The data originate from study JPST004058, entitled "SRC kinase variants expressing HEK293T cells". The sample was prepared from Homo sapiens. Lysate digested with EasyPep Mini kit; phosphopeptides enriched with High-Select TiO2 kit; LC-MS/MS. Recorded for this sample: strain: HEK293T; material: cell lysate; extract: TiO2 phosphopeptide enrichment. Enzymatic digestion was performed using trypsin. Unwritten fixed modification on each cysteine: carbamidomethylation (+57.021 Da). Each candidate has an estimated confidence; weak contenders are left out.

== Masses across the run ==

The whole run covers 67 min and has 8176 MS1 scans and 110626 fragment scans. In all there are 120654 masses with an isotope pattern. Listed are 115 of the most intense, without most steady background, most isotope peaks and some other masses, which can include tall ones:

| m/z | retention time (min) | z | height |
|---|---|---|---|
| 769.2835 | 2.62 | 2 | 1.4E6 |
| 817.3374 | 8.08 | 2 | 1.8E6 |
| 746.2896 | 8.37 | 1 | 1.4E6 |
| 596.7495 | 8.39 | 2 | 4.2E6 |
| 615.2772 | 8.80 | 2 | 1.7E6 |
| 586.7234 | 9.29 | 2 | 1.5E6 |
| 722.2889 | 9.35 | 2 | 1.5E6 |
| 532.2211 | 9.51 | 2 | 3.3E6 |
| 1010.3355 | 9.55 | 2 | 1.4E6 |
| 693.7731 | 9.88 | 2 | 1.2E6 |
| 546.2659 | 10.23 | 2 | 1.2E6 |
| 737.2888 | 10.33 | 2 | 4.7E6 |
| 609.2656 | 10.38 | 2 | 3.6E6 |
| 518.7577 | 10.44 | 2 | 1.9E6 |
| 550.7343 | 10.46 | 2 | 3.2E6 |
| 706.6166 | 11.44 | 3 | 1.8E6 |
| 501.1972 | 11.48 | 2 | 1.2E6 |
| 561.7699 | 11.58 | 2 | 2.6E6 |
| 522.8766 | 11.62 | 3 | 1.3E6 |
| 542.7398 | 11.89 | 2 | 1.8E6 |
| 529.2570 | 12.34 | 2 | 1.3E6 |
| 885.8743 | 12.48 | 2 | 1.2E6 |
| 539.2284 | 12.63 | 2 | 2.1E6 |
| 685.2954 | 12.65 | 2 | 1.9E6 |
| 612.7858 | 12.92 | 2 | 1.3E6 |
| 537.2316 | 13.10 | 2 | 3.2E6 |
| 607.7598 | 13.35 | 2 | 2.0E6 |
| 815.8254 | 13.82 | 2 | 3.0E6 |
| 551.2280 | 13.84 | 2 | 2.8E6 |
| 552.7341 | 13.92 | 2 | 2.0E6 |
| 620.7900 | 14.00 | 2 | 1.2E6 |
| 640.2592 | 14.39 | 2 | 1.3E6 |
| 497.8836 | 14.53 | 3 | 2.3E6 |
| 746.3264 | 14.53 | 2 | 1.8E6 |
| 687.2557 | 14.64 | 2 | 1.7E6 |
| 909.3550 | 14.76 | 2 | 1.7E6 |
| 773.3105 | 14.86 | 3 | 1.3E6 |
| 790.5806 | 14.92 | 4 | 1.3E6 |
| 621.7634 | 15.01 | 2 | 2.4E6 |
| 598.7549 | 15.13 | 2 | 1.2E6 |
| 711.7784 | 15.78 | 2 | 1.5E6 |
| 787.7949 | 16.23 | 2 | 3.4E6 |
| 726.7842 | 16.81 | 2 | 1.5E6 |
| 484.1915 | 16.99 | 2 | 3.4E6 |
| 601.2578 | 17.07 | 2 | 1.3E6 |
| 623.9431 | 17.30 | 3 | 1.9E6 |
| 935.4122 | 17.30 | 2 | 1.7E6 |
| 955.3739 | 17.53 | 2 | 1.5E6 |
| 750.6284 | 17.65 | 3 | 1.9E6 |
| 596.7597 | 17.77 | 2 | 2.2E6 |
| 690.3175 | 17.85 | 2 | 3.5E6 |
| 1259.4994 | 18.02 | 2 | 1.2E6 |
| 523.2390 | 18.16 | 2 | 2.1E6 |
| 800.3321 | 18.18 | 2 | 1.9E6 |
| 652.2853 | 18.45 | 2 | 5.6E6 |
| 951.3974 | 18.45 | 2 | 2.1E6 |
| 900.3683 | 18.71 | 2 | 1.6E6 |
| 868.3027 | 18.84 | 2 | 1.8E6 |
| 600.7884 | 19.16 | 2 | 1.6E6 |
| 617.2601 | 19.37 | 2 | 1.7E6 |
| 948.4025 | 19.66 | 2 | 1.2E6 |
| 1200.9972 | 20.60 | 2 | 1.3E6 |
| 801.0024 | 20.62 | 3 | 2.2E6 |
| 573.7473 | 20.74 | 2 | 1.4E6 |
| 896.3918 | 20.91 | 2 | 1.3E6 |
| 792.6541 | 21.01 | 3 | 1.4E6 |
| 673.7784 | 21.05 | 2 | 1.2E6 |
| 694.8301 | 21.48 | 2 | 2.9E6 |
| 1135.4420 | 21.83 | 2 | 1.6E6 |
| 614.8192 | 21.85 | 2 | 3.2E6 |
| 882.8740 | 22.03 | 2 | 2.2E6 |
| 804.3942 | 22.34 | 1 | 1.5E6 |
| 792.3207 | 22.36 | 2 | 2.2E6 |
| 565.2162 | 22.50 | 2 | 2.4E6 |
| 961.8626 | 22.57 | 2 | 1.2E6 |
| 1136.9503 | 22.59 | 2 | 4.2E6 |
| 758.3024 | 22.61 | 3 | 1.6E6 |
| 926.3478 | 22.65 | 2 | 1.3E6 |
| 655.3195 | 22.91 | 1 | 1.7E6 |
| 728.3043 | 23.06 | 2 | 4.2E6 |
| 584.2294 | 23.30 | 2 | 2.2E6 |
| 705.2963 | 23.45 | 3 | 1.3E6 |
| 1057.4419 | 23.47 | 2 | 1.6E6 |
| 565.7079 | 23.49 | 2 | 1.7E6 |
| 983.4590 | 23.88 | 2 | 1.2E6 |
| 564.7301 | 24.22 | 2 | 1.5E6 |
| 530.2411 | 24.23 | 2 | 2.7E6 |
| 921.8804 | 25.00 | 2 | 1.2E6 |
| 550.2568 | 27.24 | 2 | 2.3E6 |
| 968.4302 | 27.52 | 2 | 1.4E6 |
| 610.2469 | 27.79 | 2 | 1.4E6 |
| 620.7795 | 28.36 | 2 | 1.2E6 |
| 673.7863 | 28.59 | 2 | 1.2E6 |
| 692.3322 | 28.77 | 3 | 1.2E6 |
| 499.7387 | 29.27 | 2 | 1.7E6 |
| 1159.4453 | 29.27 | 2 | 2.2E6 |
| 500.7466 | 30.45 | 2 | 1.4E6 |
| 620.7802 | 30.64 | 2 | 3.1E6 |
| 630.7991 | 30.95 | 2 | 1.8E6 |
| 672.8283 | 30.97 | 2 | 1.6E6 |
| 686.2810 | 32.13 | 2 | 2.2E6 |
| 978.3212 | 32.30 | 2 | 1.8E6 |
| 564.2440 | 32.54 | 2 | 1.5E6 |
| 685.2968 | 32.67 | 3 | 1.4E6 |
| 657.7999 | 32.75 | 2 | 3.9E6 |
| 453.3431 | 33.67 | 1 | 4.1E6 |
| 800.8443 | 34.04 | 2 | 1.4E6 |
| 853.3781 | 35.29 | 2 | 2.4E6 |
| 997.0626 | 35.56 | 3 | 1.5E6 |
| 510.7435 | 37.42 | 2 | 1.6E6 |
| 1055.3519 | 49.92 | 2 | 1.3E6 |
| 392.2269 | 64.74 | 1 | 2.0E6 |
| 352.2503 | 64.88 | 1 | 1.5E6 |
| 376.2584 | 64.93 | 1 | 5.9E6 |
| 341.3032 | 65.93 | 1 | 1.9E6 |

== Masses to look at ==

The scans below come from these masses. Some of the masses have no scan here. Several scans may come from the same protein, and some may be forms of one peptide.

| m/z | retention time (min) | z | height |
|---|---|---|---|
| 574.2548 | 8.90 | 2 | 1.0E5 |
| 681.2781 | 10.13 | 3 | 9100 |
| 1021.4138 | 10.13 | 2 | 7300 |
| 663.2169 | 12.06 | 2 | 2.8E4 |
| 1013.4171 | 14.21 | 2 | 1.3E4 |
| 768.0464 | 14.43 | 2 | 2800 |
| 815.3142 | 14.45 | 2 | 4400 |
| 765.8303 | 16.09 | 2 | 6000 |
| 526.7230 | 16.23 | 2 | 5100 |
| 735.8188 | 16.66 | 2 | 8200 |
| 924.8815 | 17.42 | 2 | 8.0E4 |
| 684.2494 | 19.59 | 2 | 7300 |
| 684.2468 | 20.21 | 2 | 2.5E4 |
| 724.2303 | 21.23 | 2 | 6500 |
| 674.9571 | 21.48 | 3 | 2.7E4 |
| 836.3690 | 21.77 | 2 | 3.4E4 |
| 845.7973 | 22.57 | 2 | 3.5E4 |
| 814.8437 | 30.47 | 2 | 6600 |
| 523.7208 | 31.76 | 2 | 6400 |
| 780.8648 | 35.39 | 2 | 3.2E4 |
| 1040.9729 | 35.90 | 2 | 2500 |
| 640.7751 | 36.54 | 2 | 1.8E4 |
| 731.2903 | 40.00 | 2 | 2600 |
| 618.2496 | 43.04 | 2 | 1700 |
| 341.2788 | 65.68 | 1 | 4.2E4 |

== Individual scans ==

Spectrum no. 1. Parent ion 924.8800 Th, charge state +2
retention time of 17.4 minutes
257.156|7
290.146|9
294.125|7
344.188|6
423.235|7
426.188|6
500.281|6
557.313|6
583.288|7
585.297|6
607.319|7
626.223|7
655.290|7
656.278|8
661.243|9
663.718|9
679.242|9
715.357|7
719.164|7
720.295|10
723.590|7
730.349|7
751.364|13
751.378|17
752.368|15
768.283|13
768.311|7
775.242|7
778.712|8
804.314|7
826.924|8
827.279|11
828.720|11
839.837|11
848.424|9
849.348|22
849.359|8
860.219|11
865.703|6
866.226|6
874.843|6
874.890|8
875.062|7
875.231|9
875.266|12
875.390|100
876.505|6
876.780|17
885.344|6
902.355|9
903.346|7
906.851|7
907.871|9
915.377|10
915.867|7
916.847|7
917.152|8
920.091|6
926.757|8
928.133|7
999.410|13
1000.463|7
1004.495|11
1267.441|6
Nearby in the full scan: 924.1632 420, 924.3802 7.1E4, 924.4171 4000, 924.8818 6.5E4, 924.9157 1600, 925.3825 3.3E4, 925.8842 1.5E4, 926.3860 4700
Marked peaks: no ion series assigned
Candidates: not identified

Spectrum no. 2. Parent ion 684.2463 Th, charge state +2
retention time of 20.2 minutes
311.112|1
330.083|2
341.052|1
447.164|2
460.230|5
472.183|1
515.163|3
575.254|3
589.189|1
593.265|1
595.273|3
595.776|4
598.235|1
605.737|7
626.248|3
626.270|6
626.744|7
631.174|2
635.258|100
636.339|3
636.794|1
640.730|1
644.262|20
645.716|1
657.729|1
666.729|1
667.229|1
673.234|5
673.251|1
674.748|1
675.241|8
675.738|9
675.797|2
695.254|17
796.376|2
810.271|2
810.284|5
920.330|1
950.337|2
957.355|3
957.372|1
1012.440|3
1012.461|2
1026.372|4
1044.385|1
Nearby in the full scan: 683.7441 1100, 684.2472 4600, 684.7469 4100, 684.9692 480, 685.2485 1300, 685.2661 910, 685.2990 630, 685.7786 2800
Marked peaks: y4 695.254, y5 +D 810.284, y6 +F 957.355, y7 +S 1044.385, b5 673.234, b7 +YN 950.337, y3-NH3 515.163, y7-H2O 1026.372, b4-H3PO4 460.230, b5-H3PO4 575.254, precursor-H3PO4 2+ 635.258, precursor-H2O 2+ 675.241, precursor-NH3 2+ 675.738
Candidates:
1. S(ph)RSFDYNY(ph)R	tentative, 60%
2. SRS(ph)FDYNY(ph)R	speculative, 35%
Source protein: Serine/arginine-rich splicing factor 10 (SRSF10, O75494)

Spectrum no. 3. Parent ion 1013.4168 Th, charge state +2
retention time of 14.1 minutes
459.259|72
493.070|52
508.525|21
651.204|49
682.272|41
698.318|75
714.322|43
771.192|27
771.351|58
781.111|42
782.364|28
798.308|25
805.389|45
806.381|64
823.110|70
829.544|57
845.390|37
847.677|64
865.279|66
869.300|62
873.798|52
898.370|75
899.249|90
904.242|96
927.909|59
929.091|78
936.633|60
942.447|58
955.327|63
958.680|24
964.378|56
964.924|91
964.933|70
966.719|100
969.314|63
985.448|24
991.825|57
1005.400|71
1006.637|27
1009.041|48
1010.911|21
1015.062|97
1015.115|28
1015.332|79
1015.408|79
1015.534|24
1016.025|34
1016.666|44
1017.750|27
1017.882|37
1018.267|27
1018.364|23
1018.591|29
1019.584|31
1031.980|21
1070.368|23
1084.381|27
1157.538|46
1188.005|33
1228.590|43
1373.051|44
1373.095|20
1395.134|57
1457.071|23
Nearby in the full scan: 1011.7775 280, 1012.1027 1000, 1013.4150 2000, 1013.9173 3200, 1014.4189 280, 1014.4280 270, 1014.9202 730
Marked peaks: y4 459.259, y7 +SMQ 805.389, y8 +H 942.447, y10 +SQ 1157.538, y11 +A 1228.590, y14 2+ +PSE 771.351, y16 2+ +SS(ph) 898.370, b8 869.300, b10 +SQ 1084.381, y13-NH3 2+ 714.322, b6-H2O 651.204
Candidates:
1. TESS(ph)PSEASQHSMQSPQK	tentative, 60%
2. TES(ph)SPSEASQHSMQSPQK	speculative, 25%
3. something unlisted	speculative, 15%
Source protein: Sex comb on midleg-like protein 2 (SCML2, Q9UQR0)

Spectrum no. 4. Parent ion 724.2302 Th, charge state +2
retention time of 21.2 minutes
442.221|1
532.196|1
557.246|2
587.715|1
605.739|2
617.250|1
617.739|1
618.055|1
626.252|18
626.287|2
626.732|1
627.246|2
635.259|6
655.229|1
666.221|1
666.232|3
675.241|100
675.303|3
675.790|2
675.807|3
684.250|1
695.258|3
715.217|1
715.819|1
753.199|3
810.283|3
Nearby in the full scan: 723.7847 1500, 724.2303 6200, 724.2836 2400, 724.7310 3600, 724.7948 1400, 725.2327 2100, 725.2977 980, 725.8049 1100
Marked peaks: y3 +NY(ph)R 532.196, y4 +Y 695.258, y5 +D 810.283, b5 753.199, b5-H3PO4 655.229, precursor-H3PO4 2+ 675.241, precursor-H2O 2+ 715.217
Candidates:
1. S(ph)RS(ph)FDYNY(ph)R	speculative, 15%
2. S(ph)RS(ph)FDY(ph)NYR	speculative, 15%
3. something unlisted	fair, 70%
Source protein: Serine/arginine-rich splicing factor 10 (SRSF10, O75494), if the peptide is right

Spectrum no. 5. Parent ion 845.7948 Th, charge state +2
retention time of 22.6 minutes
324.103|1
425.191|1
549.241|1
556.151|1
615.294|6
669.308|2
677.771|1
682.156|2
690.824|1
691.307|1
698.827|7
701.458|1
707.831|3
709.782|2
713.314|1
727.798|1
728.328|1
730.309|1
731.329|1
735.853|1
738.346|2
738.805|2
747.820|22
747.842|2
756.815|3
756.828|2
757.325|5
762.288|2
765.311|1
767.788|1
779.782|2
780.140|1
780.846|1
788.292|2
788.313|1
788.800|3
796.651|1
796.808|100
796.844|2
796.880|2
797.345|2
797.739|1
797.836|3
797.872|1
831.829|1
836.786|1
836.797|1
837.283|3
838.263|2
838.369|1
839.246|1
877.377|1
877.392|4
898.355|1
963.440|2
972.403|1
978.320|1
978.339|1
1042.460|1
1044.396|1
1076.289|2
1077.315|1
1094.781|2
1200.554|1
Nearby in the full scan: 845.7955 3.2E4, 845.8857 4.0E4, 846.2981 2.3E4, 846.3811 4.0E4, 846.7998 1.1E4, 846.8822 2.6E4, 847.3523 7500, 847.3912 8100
Marked peaks: y5 730.309, y6 +F 877.377, y10 2+ 762.288, b2 +S(ph)R 324.103, b7 1076.289, b7-H3PO4 978.320, precursor-H2O 2+ 836.786, precursor-NH3 2+ 837.283
Candidates:
1. S(ph)RS(ph)RS(ph)FDYNYR	fair, 75%
2. something unlisted	speculative, 25%
Source protein: Serine/arginine-rich splicing factor 10 (SRSF10, O75494), if the peptide is right

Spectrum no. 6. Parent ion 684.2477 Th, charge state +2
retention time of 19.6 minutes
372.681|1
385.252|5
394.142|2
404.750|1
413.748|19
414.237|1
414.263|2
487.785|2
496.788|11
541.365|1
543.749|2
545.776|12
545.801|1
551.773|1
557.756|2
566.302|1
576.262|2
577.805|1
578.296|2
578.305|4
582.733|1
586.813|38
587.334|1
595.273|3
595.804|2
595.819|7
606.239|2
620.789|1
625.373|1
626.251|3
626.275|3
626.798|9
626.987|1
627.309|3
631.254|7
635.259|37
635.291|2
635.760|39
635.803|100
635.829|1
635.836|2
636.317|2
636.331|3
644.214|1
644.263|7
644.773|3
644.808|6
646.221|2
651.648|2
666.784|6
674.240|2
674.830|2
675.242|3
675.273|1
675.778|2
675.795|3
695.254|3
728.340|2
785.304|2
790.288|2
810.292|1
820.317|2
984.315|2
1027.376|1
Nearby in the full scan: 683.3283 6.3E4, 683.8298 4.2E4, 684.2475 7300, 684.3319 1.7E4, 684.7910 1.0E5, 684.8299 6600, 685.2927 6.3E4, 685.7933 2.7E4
Marked peaks: y4 695.254, y5 +D 810.292, precursor-H3PO4 2+ 635.259, precursor-H2O 2+ 675.242, precursor-H3PO4 2+ iso1 635.760
Candidates:
1. S(ph)RSFDY(ph)NYR	tentative, 55%
2. SRS(ph)FDY(ph)NYR	speculative, 30%
3. something unlisted	speculative, 15%
Source protein: Serine/arginine-rich splicing factor 10 (SRSF10, O75494)

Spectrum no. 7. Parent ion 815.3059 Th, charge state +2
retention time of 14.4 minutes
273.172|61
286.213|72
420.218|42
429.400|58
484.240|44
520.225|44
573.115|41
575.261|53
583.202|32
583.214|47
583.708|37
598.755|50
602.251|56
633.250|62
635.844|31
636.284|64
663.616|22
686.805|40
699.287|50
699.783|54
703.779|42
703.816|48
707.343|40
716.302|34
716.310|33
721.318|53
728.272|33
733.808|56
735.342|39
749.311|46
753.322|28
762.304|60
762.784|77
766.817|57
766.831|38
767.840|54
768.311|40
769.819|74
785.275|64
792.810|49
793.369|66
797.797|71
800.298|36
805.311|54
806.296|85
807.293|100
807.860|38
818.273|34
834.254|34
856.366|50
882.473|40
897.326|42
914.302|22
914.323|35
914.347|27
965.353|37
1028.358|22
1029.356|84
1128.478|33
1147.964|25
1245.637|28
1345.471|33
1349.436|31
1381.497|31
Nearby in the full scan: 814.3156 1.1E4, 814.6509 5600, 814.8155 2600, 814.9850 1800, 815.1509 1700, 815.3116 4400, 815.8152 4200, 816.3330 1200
Marked peaks: y6 914.302, y7 +N 1028.358, y8 2+ +H 583.214, b5 602.251, b6 +N 716.302, b6-NH3 699.287, precursor-H2O 2+ 806.296
Candidates:
1. YSDVHNCSY(ph)NYK	tentative, 60%
2. YSDVHNCSYNY(ph)K	speculative, 25%
3. something unlisted	speculative, 15%
Source protein: AN1-type zinc finger protein 6 (ZFAND6, Q6FIF0)

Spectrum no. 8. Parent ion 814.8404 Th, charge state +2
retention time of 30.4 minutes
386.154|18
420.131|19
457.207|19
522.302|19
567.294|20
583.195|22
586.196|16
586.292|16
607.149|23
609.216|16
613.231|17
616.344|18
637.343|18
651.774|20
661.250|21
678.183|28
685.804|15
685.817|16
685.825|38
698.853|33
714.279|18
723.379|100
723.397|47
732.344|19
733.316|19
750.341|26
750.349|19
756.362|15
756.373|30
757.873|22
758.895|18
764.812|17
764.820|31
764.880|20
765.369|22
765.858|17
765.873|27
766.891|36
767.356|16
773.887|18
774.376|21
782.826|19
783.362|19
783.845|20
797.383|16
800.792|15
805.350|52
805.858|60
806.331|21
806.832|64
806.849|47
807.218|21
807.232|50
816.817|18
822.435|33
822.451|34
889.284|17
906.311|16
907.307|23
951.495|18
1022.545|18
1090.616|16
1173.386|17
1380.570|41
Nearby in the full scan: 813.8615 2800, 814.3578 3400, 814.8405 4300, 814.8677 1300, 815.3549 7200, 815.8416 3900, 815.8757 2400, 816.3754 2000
Marked peaks: y4 522.302, y6 +SN 723.379, y7 +V 822.451, y8 +E 951.495, y9 +A 1022.545, y11 +DY(ph) 1380.570, b4 607.149, b5 +A 678.183, b6 +E 807.232, b7 +V 906.311, precursor-H3PO4 2+ 765.858, precursor-NH3 2+ 806.331
Candidates:
1. TM(ox)DY(ph)AEVSNTFVR	firm, 99%
Source protein: DNA-directed RNA polymerase III subunit RPC3 (POLR3C, Q9BUI4)

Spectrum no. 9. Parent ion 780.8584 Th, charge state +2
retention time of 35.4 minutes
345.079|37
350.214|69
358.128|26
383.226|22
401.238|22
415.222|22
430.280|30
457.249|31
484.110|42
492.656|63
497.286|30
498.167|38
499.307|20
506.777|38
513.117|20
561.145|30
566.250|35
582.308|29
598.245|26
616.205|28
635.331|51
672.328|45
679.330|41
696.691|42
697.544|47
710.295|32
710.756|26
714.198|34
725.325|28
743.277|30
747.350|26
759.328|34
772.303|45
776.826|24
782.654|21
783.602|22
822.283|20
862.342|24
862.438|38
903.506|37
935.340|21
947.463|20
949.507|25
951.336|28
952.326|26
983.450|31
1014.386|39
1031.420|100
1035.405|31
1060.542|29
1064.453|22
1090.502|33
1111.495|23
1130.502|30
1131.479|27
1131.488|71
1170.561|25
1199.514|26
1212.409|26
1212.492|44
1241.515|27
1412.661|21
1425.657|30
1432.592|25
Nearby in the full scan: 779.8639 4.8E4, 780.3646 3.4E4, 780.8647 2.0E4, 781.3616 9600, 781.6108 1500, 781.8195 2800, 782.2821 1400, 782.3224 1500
Marked peaks: y6 822.283, y7 +E 951.336, b3 +HIV 350.214, b4 +F 497.286, b8 1111.495
Candidates:
1. HIVFLEY(ph)ESSEK	good, 90%
Source protein: Phosphatidylinositol-3,5-bisphosphate 3-phosphatase MTMR14 (MTMR14, Q8NCE2)

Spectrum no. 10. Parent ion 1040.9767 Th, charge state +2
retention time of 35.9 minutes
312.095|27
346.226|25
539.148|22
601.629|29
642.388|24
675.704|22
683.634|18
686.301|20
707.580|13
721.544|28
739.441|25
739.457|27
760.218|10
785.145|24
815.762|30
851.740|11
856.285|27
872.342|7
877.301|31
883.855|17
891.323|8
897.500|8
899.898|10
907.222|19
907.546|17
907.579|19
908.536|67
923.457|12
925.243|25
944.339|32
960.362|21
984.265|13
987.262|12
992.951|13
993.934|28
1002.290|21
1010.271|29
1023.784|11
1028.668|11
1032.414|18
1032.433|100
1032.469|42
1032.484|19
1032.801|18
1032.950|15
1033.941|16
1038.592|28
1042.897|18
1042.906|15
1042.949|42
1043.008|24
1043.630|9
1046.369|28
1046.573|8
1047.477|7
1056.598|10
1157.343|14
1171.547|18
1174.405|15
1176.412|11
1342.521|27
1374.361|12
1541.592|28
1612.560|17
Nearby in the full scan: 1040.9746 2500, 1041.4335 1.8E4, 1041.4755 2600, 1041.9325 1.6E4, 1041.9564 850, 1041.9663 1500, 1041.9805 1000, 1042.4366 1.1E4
Marked peaks: y6 642.388, y7 +P 739.441, y9 +PA 907.546, b9 1174.405, b11 +PA 1342.521, precursor-NH3 2+ 1032.469
Candidates:
1. WVNGEY(ph)SEEPAPTPVLGR	speculative, 35%
2. WVNGEYS(ph)EEPAPTPVLGR	speculative, 25%
3. something unlisted	tentative, 40%
Source protein: Zinc finger protein castor homolog 1 (CASZ1, Q86V15), if the peptide is right

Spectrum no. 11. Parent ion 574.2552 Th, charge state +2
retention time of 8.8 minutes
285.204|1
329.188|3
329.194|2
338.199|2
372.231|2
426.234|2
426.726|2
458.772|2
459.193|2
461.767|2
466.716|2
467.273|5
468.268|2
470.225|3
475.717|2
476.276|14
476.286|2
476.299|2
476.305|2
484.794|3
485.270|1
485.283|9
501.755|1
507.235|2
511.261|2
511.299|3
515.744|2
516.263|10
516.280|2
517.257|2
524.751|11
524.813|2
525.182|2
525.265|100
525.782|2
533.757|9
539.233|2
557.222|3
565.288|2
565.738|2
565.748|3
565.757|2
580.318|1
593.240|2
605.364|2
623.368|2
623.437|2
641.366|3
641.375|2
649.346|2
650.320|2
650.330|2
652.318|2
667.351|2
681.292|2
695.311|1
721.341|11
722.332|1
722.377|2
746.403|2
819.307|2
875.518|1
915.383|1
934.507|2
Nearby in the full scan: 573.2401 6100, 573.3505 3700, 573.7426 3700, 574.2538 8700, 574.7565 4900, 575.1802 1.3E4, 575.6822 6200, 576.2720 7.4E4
Marked peaks: y3 +PGR 329.194, b2 +KR 285.204, b3 +S 372.231, b4 +S(ph) 539.233, b5 +L 652.318, b6 +S(ph) 819.307, y5-H3PO4 511.299, b6-H3PO4 721.341, precursor-H3PO4 2+ 525.265, precursor-NH3 2+ 565.738
Candidates:
1. KRSS(ph)LS(ph)PGR	tentative, 55%
2. KRS(ph)SLS(ph)PGR	tentative, 45%
Source protein: Probable ATP-dependent RNA helicase DDX23 (DDX23, Q9BUQ8)

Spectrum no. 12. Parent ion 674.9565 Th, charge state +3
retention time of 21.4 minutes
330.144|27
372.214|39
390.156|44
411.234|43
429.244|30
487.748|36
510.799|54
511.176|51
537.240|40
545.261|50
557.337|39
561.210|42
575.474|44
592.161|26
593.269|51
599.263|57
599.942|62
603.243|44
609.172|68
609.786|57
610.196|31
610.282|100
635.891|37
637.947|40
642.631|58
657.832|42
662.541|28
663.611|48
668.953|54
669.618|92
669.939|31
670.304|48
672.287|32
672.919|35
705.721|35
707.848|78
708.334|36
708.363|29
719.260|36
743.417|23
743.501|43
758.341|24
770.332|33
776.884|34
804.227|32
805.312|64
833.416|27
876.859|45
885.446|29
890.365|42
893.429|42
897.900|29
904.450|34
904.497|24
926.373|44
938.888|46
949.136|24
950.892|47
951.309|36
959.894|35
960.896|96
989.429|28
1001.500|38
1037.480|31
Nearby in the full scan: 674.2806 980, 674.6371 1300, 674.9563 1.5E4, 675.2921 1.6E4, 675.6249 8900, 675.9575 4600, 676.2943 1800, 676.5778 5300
Marked peaks: y4 429.244, y5 +K 557.337, y6 +W 743.417, y6 2+ 372.214, y8 2+ +AC 487.748, y9 2+ +D 545.261, y10 2+ +E 609.786, y12 2+ +PV 707.848, y14 2+ +Y(ph)H 897.900, b4 609.172, b6 +PV 805.312, b15 2+ 938.888, y4-H2O 411.234, b4-NH3 592.161, precursor-H2O 3+ 668.953
Candidates:
1. NNY(ph)HPVEDACWKPGQK	firm, 99%
Source protein: DNA ligase 1 (LIG1, P18858)

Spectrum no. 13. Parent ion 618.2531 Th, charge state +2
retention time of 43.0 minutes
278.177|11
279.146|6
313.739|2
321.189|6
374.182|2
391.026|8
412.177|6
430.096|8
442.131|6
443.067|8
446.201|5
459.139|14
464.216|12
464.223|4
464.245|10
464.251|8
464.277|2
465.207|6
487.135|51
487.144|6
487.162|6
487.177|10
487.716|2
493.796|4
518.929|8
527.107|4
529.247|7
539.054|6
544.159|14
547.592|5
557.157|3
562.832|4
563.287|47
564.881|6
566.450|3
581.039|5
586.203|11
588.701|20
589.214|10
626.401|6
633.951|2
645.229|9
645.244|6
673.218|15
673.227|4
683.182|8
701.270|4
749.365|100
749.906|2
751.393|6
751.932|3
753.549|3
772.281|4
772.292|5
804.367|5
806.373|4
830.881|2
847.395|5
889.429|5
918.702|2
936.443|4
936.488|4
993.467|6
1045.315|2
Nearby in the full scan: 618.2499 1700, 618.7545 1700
Marked peaks: y4 464.216, y5 +V 563.287, y6 +W 749.365, b3 +Y(ph)GW 487.135, b4 +W 673.218, b5 +V 772.281, y4-H2O 446.201, a3 459.139
Candidates:
1. Y(ph)GWWVGEMK	good, 90%
Source protein: Src kinase-associated phosphoprotein 2 (SKAP2, O75563)

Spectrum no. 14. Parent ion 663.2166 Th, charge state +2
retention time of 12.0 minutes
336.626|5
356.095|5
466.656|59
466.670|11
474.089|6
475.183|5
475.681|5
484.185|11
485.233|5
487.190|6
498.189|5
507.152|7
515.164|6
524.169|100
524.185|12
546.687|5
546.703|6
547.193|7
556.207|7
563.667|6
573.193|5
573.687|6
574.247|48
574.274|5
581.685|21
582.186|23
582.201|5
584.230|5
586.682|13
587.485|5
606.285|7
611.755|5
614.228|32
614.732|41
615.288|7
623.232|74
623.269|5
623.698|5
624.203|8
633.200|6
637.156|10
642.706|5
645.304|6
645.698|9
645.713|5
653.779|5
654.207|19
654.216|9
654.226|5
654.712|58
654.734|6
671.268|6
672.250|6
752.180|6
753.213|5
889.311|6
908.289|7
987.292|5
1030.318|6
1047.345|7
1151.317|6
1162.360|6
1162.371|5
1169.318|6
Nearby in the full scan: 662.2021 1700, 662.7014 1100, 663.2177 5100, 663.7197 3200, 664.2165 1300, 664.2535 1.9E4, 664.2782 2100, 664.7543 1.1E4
Marked peaks: y3 +RY(ph)R 574.247, y5 2+ +Y(ph)D 466.656, y6 +D 1047.345, y6 2+ 524.169, y7 +D 1162.360, y7 2+ 581.685, b4 637.156, b5 +D 752.180, b6 +R 908.289, b7 +Y(ph) 1151.317, y4-H2O 671.268, y4-NH3 672.250, y4-NH3 2+ 336.626, y6-NH3 1030.318, y6-H2O 2+ 515.164, precursor-H3PO4 2+ 614.228, precursor-H2O 2+ 654.207, precursor-NH3 2+ 654.712, DDY(ph) internal 474.089, y7 2+ iso1 582.186, precursor-H3PO4 2+ iso1 614.732
Candidates:
1. YDDY(ph)DRY(ph)R	firm, 99%
Source protein: Serine/arginine-rich splicing factor 10 (SRSF10, O75494)

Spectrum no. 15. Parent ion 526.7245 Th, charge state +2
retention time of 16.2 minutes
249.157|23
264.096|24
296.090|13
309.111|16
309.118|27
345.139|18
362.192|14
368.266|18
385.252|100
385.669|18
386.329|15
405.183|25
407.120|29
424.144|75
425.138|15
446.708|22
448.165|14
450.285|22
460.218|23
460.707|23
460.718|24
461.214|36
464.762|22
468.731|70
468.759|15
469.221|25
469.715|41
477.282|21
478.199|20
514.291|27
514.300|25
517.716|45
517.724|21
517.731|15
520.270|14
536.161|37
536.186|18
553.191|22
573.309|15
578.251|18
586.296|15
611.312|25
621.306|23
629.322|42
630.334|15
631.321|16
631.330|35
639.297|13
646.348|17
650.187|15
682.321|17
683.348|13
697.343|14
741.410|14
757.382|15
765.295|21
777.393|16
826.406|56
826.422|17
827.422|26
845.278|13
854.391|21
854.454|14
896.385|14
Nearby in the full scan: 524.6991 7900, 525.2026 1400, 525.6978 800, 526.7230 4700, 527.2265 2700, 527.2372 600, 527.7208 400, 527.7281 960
Marked peaks: y3 +PLR 385.252, y4 +E 514.300, y5 +D 629.322, y6 +Q 757.382, y5-H2O 611.312, y7-H3PO4 826.406, b5-H2O 650.187, precursor-H2O 2+ 517.716
Candidates:
1. QS(ph)QDEPLR	firm, 99%
Source protein: TAR DNA-binding protein 43 (TARDBP, Q13148)

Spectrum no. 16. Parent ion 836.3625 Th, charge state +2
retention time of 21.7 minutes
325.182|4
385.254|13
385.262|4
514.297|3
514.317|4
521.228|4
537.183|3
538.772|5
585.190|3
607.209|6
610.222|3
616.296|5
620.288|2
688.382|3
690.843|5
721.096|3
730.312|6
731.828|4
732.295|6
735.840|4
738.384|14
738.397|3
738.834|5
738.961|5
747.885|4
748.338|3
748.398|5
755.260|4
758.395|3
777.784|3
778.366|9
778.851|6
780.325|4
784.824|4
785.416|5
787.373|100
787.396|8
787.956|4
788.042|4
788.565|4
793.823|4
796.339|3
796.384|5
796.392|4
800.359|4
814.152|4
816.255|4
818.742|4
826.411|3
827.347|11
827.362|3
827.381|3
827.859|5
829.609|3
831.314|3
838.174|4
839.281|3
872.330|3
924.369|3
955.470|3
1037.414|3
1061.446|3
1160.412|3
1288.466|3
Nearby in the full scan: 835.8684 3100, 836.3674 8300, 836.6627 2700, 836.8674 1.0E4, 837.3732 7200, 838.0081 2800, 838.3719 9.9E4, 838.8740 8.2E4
Marked peaks: y3 +PLR 385.254, y4 +E 514.297, y7 +S(ph)QD 924.369, b3 +LPN 325.182, b5 +S(ph)K 620.288, b6 +Q 748.338, y7-H3PO4 826.411, precursor-H3PO4 2+ 787.373, precursor-H2O 2+ 827.362, precursor-NH3 2+ 827.859
Candidates:
1. LPNS(ph)KQS(ph)QDEPLR	good, 90%
Source protein: TAR DNA-binding protein 43 (TARDBP, Q13148)

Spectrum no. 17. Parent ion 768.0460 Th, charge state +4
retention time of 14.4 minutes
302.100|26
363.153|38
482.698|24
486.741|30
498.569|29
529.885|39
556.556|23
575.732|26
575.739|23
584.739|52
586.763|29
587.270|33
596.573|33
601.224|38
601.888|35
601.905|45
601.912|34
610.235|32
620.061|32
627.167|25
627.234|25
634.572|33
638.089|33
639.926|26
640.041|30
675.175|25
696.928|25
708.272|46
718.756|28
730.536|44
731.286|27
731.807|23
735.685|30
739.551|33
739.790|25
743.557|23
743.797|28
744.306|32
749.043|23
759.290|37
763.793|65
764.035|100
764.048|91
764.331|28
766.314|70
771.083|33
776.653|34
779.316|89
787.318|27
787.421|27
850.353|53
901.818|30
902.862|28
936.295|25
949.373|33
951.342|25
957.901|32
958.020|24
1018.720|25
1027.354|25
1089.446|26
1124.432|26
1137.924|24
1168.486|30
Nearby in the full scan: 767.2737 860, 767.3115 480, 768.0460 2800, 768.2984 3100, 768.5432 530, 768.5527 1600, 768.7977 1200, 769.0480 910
Marked peaks: no ion series assigned
Candidates: not identified

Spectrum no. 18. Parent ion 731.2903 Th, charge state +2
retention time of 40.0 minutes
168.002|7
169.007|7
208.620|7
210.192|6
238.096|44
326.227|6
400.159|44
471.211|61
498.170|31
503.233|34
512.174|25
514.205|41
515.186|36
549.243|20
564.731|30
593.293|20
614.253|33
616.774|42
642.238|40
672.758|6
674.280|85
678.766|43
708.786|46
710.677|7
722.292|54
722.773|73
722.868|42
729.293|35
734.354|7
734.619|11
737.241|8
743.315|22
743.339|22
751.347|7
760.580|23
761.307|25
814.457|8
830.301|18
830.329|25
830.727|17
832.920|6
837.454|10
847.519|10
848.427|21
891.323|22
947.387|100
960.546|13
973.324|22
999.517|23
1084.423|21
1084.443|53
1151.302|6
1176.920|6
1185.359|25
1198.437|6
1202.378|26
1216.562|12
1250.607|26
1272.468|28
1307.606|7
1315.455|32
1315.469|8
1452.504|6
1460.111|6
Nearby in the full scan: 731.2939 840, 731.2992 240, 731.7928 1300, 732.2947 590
Marked peaks: y5 761.307, y6 +W 947.387, y7 +H 1084.443, b4 515.186, b6 +WE 830.301, b8 +EY(ph) 1202.378, b9 +L 1315.469, y4-H2O 614.253, precursor-NH3 2+ 722.773, DFH internal 400.159, FHW internal 471.211
Candidates:
1. DDFHWEEY(ph)LK	firm, 99%
Source protein: Sex comb on midleg-like protein 2 (SCML2, Q9UQR0)

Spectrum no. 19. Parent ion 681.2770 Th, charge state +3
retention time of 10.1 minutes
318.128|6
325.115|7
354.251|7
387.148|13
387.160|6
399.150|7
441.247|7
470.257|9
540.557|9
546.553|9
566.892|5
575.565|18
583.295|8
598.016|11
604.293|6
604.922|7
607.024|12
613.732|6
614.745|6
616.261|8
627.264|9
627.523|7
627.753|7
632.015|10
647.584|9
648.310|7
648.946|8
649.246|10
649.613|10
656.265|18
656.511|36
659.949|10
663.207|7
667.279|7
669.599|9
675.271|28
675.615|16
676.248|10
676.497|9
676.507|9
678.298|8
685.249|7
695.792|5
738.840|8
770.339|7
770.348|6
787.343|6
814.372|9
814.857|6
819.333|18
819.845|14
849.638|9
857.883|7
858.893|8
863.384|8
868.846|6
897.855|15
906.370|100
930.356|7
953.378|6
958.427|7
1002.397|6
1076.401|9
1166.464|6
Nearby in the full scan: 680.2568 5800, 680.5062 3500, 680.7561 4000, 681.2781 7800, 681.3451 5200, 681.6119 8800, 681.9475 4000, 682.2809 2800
Marked peaks: y5 667.279, y9 1166.464, y14 2+ 819.333, y15 3+ +S 575.565, y16 2+ +S 906.370, b3 +TES 318.128, b12 2+ 614.745, y4-H3PO4 441.247, y6-NH3 2+ 399.150, y12-H3PO4 2+ 678.298, y14-H3PO4 2+ 770.348, y16-NH3 2+ 897.855, b4-H2O 387.148, precursor-H2O 3+ 675.271
Candidates:
1. TESSPSEASQHSM(ox)QS(ph)PQK	firm, 98%
Source protein: Sex comb on midleg-like protein 2 (SCML2, Q9UQR0)

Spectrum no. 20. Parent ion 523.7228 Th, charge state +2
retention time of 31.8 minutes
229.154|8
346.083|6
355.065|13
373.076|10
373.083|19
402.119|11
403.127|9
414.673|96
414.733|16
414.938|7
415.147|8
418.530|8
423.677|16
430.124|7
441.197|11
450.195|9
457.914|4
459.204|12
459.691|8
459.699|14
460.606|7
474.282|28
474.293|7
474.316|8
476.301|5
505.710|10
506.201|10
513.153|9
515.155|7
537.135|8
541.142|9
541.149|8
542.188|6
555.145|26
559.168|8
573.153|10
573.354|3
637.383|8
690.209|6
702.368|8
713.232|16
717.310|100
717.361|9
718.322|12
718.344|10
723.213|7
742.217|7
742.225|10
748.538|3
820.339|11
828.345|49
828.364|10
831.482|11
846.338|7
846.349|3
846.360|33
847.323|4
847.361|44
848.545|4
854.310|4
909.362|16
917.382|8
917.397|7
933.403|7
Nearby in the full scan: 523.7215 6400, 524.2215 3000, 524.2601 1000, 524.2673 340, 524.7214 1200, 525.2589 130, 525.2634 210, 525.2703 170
Marked peaks: y3 +WLR 474.282, y4 +Y(ph) 717.310, y5 +E 846.349, y5 2+ 423.677, y6 +A 917.397, y6 2+ 459.204, b4 573.153, y5-H2O 828.345, y5-H2O 2+ 414.673, y6-H2O 2+ 450.195, b4-H2O 555.145, b6-H2O 854.310, EY(ph)-H2O internal 355.065, EY(ph) internal 373.076
Candidates:
1. EAEY(ph)WLR	good, 95%
Source protein: Phosphatidylinositol 4-kinase type 2-beta (PI4K2B, Q8TCG2)

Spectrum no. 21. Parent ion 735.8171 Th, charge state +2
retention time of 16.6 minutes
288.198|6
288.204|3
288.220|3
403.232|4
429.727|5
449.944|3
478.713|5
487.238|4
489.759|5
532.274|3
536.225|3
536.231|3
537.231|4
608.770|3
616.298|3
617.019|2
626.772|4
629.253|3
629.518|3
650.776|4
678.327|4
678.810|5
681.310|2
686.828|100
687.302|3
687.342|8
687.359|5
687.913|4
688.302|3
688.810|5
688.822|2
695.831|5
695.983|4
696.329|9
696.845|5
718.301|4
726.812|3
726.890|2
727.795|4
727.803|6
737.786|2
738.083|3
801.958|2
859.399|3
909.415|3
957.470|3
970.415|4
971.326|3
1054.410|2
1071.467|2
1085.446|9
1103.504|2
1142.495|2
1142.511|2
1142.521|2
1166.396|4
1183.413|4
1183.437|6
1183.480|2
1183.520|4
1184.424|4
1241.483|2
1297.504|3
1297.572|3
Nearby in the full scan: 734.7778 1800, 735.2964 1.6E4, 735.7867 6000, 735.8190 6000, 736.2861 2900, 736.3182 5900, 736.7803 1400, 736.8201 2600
Marked peaks: y2 +LR 288.204, y3 +D 403.232, y4 +E 532.274, y7 2+ +TRS(ph) 478.713, y8 +D 1071.467, y8 2+ 536.225, y10 2+ +AD 629.253, b10 1183.437, y7-H3PO4 2+ 429.727, y8-NH3 1054.410, y8-H3PO4 2+ 487.238, b9-H3PO4 970.415, b10-H3PO4 1085.446, b10-NH3 1166.396, precursor-H3PO4 2+ 686.828, precursor-H2O 2+ 726.812
Candidates:
1. NVADDTRS(ph)EDLR	tentative, 50%
2. NVADDT(ph)RSEDLR	tentative, 45%
Source protein: Serine/arginine-rich splicing factor 10 (SRSF10, O75494)

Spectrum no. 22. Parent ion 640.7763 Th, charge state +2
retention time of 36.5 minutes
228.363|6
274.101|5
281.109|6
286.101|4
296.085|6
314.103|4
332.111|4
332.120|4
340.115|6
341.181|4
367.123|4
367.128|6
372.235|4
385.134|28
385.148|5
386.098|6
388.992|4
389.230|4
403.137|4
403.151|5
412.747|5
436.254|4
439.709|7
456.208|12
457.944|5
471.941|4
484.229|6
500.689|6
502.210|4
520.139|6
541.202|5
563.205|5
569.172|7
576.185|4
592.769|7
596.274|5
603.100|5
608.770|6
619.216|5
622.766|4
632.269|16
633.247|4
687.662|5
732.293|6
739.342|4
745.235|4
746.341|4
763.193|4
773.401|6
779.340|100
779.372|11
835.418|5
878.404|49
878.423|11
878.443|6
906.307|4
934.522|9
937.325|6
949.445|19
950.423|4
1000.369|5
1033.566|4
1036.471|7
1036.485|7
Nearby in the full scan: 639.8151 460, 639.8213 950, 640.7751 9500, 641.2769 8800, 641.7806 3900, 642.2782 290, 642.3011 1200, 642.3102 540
Marked peaks: y4 632.269, y5 +F 779.340, y6 +V 878.404, y6 2+ 439.709, y7 +A 949.445, y8 +S 1036.471, b3 +EDS 332.111, b4 +A 403.151, b5 +V 502.210, b3-H2O 314.103, b4-H2O 385.134, DSA internal 274.101, VFY(ph)E internal 619.216
Candidates:
1. EDSAVFY(ph)ELK	firm, 99%
Source protein: Probable ATP-dependent RNA helicase DDX23 (DDX23, Q9BUQ8)

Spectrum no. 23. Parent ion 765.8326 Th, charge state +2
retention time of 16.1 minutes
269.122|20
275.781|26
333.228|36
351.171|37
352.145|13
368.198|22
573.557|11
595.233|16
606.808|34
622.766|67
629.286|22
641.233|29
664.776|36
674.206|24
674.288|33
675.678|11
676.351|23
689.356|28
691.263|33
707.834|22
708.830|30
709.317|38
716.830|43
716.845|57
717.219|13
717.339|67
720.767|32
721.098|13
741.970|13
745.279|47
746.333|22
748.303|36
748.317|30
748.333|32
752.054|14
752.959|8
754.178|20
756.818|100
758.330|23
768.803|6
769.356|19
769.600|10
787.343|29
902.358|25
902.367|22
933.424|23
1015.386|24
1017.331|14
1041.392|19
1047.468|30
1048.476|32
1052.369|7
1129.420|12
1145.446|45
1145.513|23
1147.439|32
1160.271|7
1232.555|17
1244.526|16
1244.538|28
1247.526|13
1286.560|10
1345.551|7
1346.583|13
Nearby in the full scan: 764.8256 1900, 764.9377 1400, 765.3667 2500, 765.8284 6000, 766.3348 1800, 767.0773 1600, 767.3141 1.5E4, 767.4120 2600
Marked peaks: y6 787.343, y7 +D 902.367, y9 +NE 1145.446, y10 +V 1244.526, y10 2+ 622.766, y11 +T 1345.551, b6 629.286, y6-H3PO4 689.356, y8-H3PO4 933.424, y9-H3PO4 1047.468, y11-NH3 2+ 664.776, b3-H2O 269.122, b4-H2O 368.198, b12-H3PO4 1286.560, precursor-H3PO4 2+ 716.845, precursor-H2O 2+ 756.818, y9-H3PO4 iso1 1048.476
Candidates:
1. GQTVNEDS(ph)MDVKK	firm, 99%
Source protein: Sex comb on midleg-like protein 2 (SCML2, Q9UQR0)

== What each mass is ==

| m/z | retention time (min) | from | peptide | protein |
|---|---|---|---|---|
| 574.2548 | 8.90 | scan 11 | KRSS(ph)LS(ph)PGR (site uncertain) | DDX23 |
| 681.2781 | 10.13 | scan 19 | TESSPSEASQHSM(ox)QS(ph)PQK | SCML2 |
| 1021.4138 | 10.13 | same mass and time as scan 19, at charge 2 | TESSPSEASQHSM(ox)QS(ph)PQK | SCML2 |
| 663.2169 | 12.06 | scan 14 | YDDY(ph)DRY(ph)R | SRSF10 |
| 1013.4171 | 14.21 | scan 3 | TESS(ph)PSEASQHSMQSPQK (site uncertain) | SCML2 |
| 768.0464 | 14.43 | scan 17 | unassigned | - |
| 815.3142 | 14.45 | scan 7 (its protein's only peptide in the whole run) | YSDVHNCSY(ph)NYK (site uncertain) | ZFAND6 (rests on one peptide) |
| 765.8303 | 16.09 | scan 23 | GQTVNEDS(ph)MDVKK | SCML2 |
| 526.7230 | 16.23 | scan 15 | QS(ph)QDEPLR | TARDBP |
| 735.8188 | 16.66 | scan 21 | NVADDTRS(ph)EDLR (site uncertain) | SRSF10 |
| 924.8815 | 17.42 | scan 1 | unassigned | - |
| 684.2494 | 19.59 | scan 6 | S(ph)RSFDY(ph)NYR (site uncertain) | SRSF10 |
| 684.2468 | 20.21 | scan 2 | S(ph)RSFDYNY(ph)R (site uncertain) | SRSF10 |
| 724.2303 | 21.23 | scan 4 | S(ph)RS(ph)FDYNY(ph)R (only a guess) | SRSF10, if the peptide is right |
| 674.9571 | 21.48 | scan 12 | NNY(ph)HPVEDACWKPGQK | LIG1 |
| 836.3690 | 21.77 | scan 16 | LPNS(ph)KQS(ph)QDEPLR | TARDBP |
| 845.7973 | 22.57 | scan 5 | S(ph)RS(ph)RS(ph)FDYNYR (uncertain) | SRSF10, if the peptide is right |
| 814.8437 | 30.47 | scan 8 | TM(ox)DY(ph)AEVSNTFVR | POLR3C |
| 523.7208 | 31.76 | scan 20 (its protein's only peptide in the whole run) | EAEY(ph)WLR | PI4K2B (rests on one peptide) |
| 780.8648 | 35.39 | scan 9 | HIVFLEY(ph)ESSEK | MTMR14 |
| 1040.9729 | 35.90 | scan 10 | WVNGEY(ph)SEEPAPTPVLGR (only a guess) | CASZ1, if the peptide is right |
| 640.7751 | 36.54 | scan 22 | EDSAVFY(ph)ELK | DDX23 |
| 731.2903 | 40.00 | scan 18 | DDFHWEEY(ph)LK | SCML2 |
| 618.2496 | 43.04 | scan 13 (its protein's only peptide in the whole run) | Y(ph)GWWVGEMK | SKAP2 (rests on one peptide) |
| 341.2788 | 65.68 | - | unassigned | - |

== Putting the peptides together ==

- Scans 2, 6, 14 and 21: 3 peptides of Serine/arginine-rich splicing factor 10 (SRSF10, O75494). These scans cover residues 16-27, 110-117 and 131-139 of its 262 residues. Scans 4 and 5 may belong here too.
- Scans 3, 18, 19 and 23: 3 peptides of Sex comb on midleg-like protein 2 (SCML2, Q9UQR0). These scans cover residues 2-14, 31-40 and 253-270 of its 700 residues.
- Scans 11 and 22: 2 peptides of Probable ATP-dependent RNA helicase DDX23 (DDX23, Q9BUQ8). These scans cover residues 104-112 and 771-780 of its 820 residues.
- Scans 15 and 16: 2 peptides of TAR DNA-binding protein 43 (TARDBP, Q13148). These scans cover residues 177-189 of its 414 residues.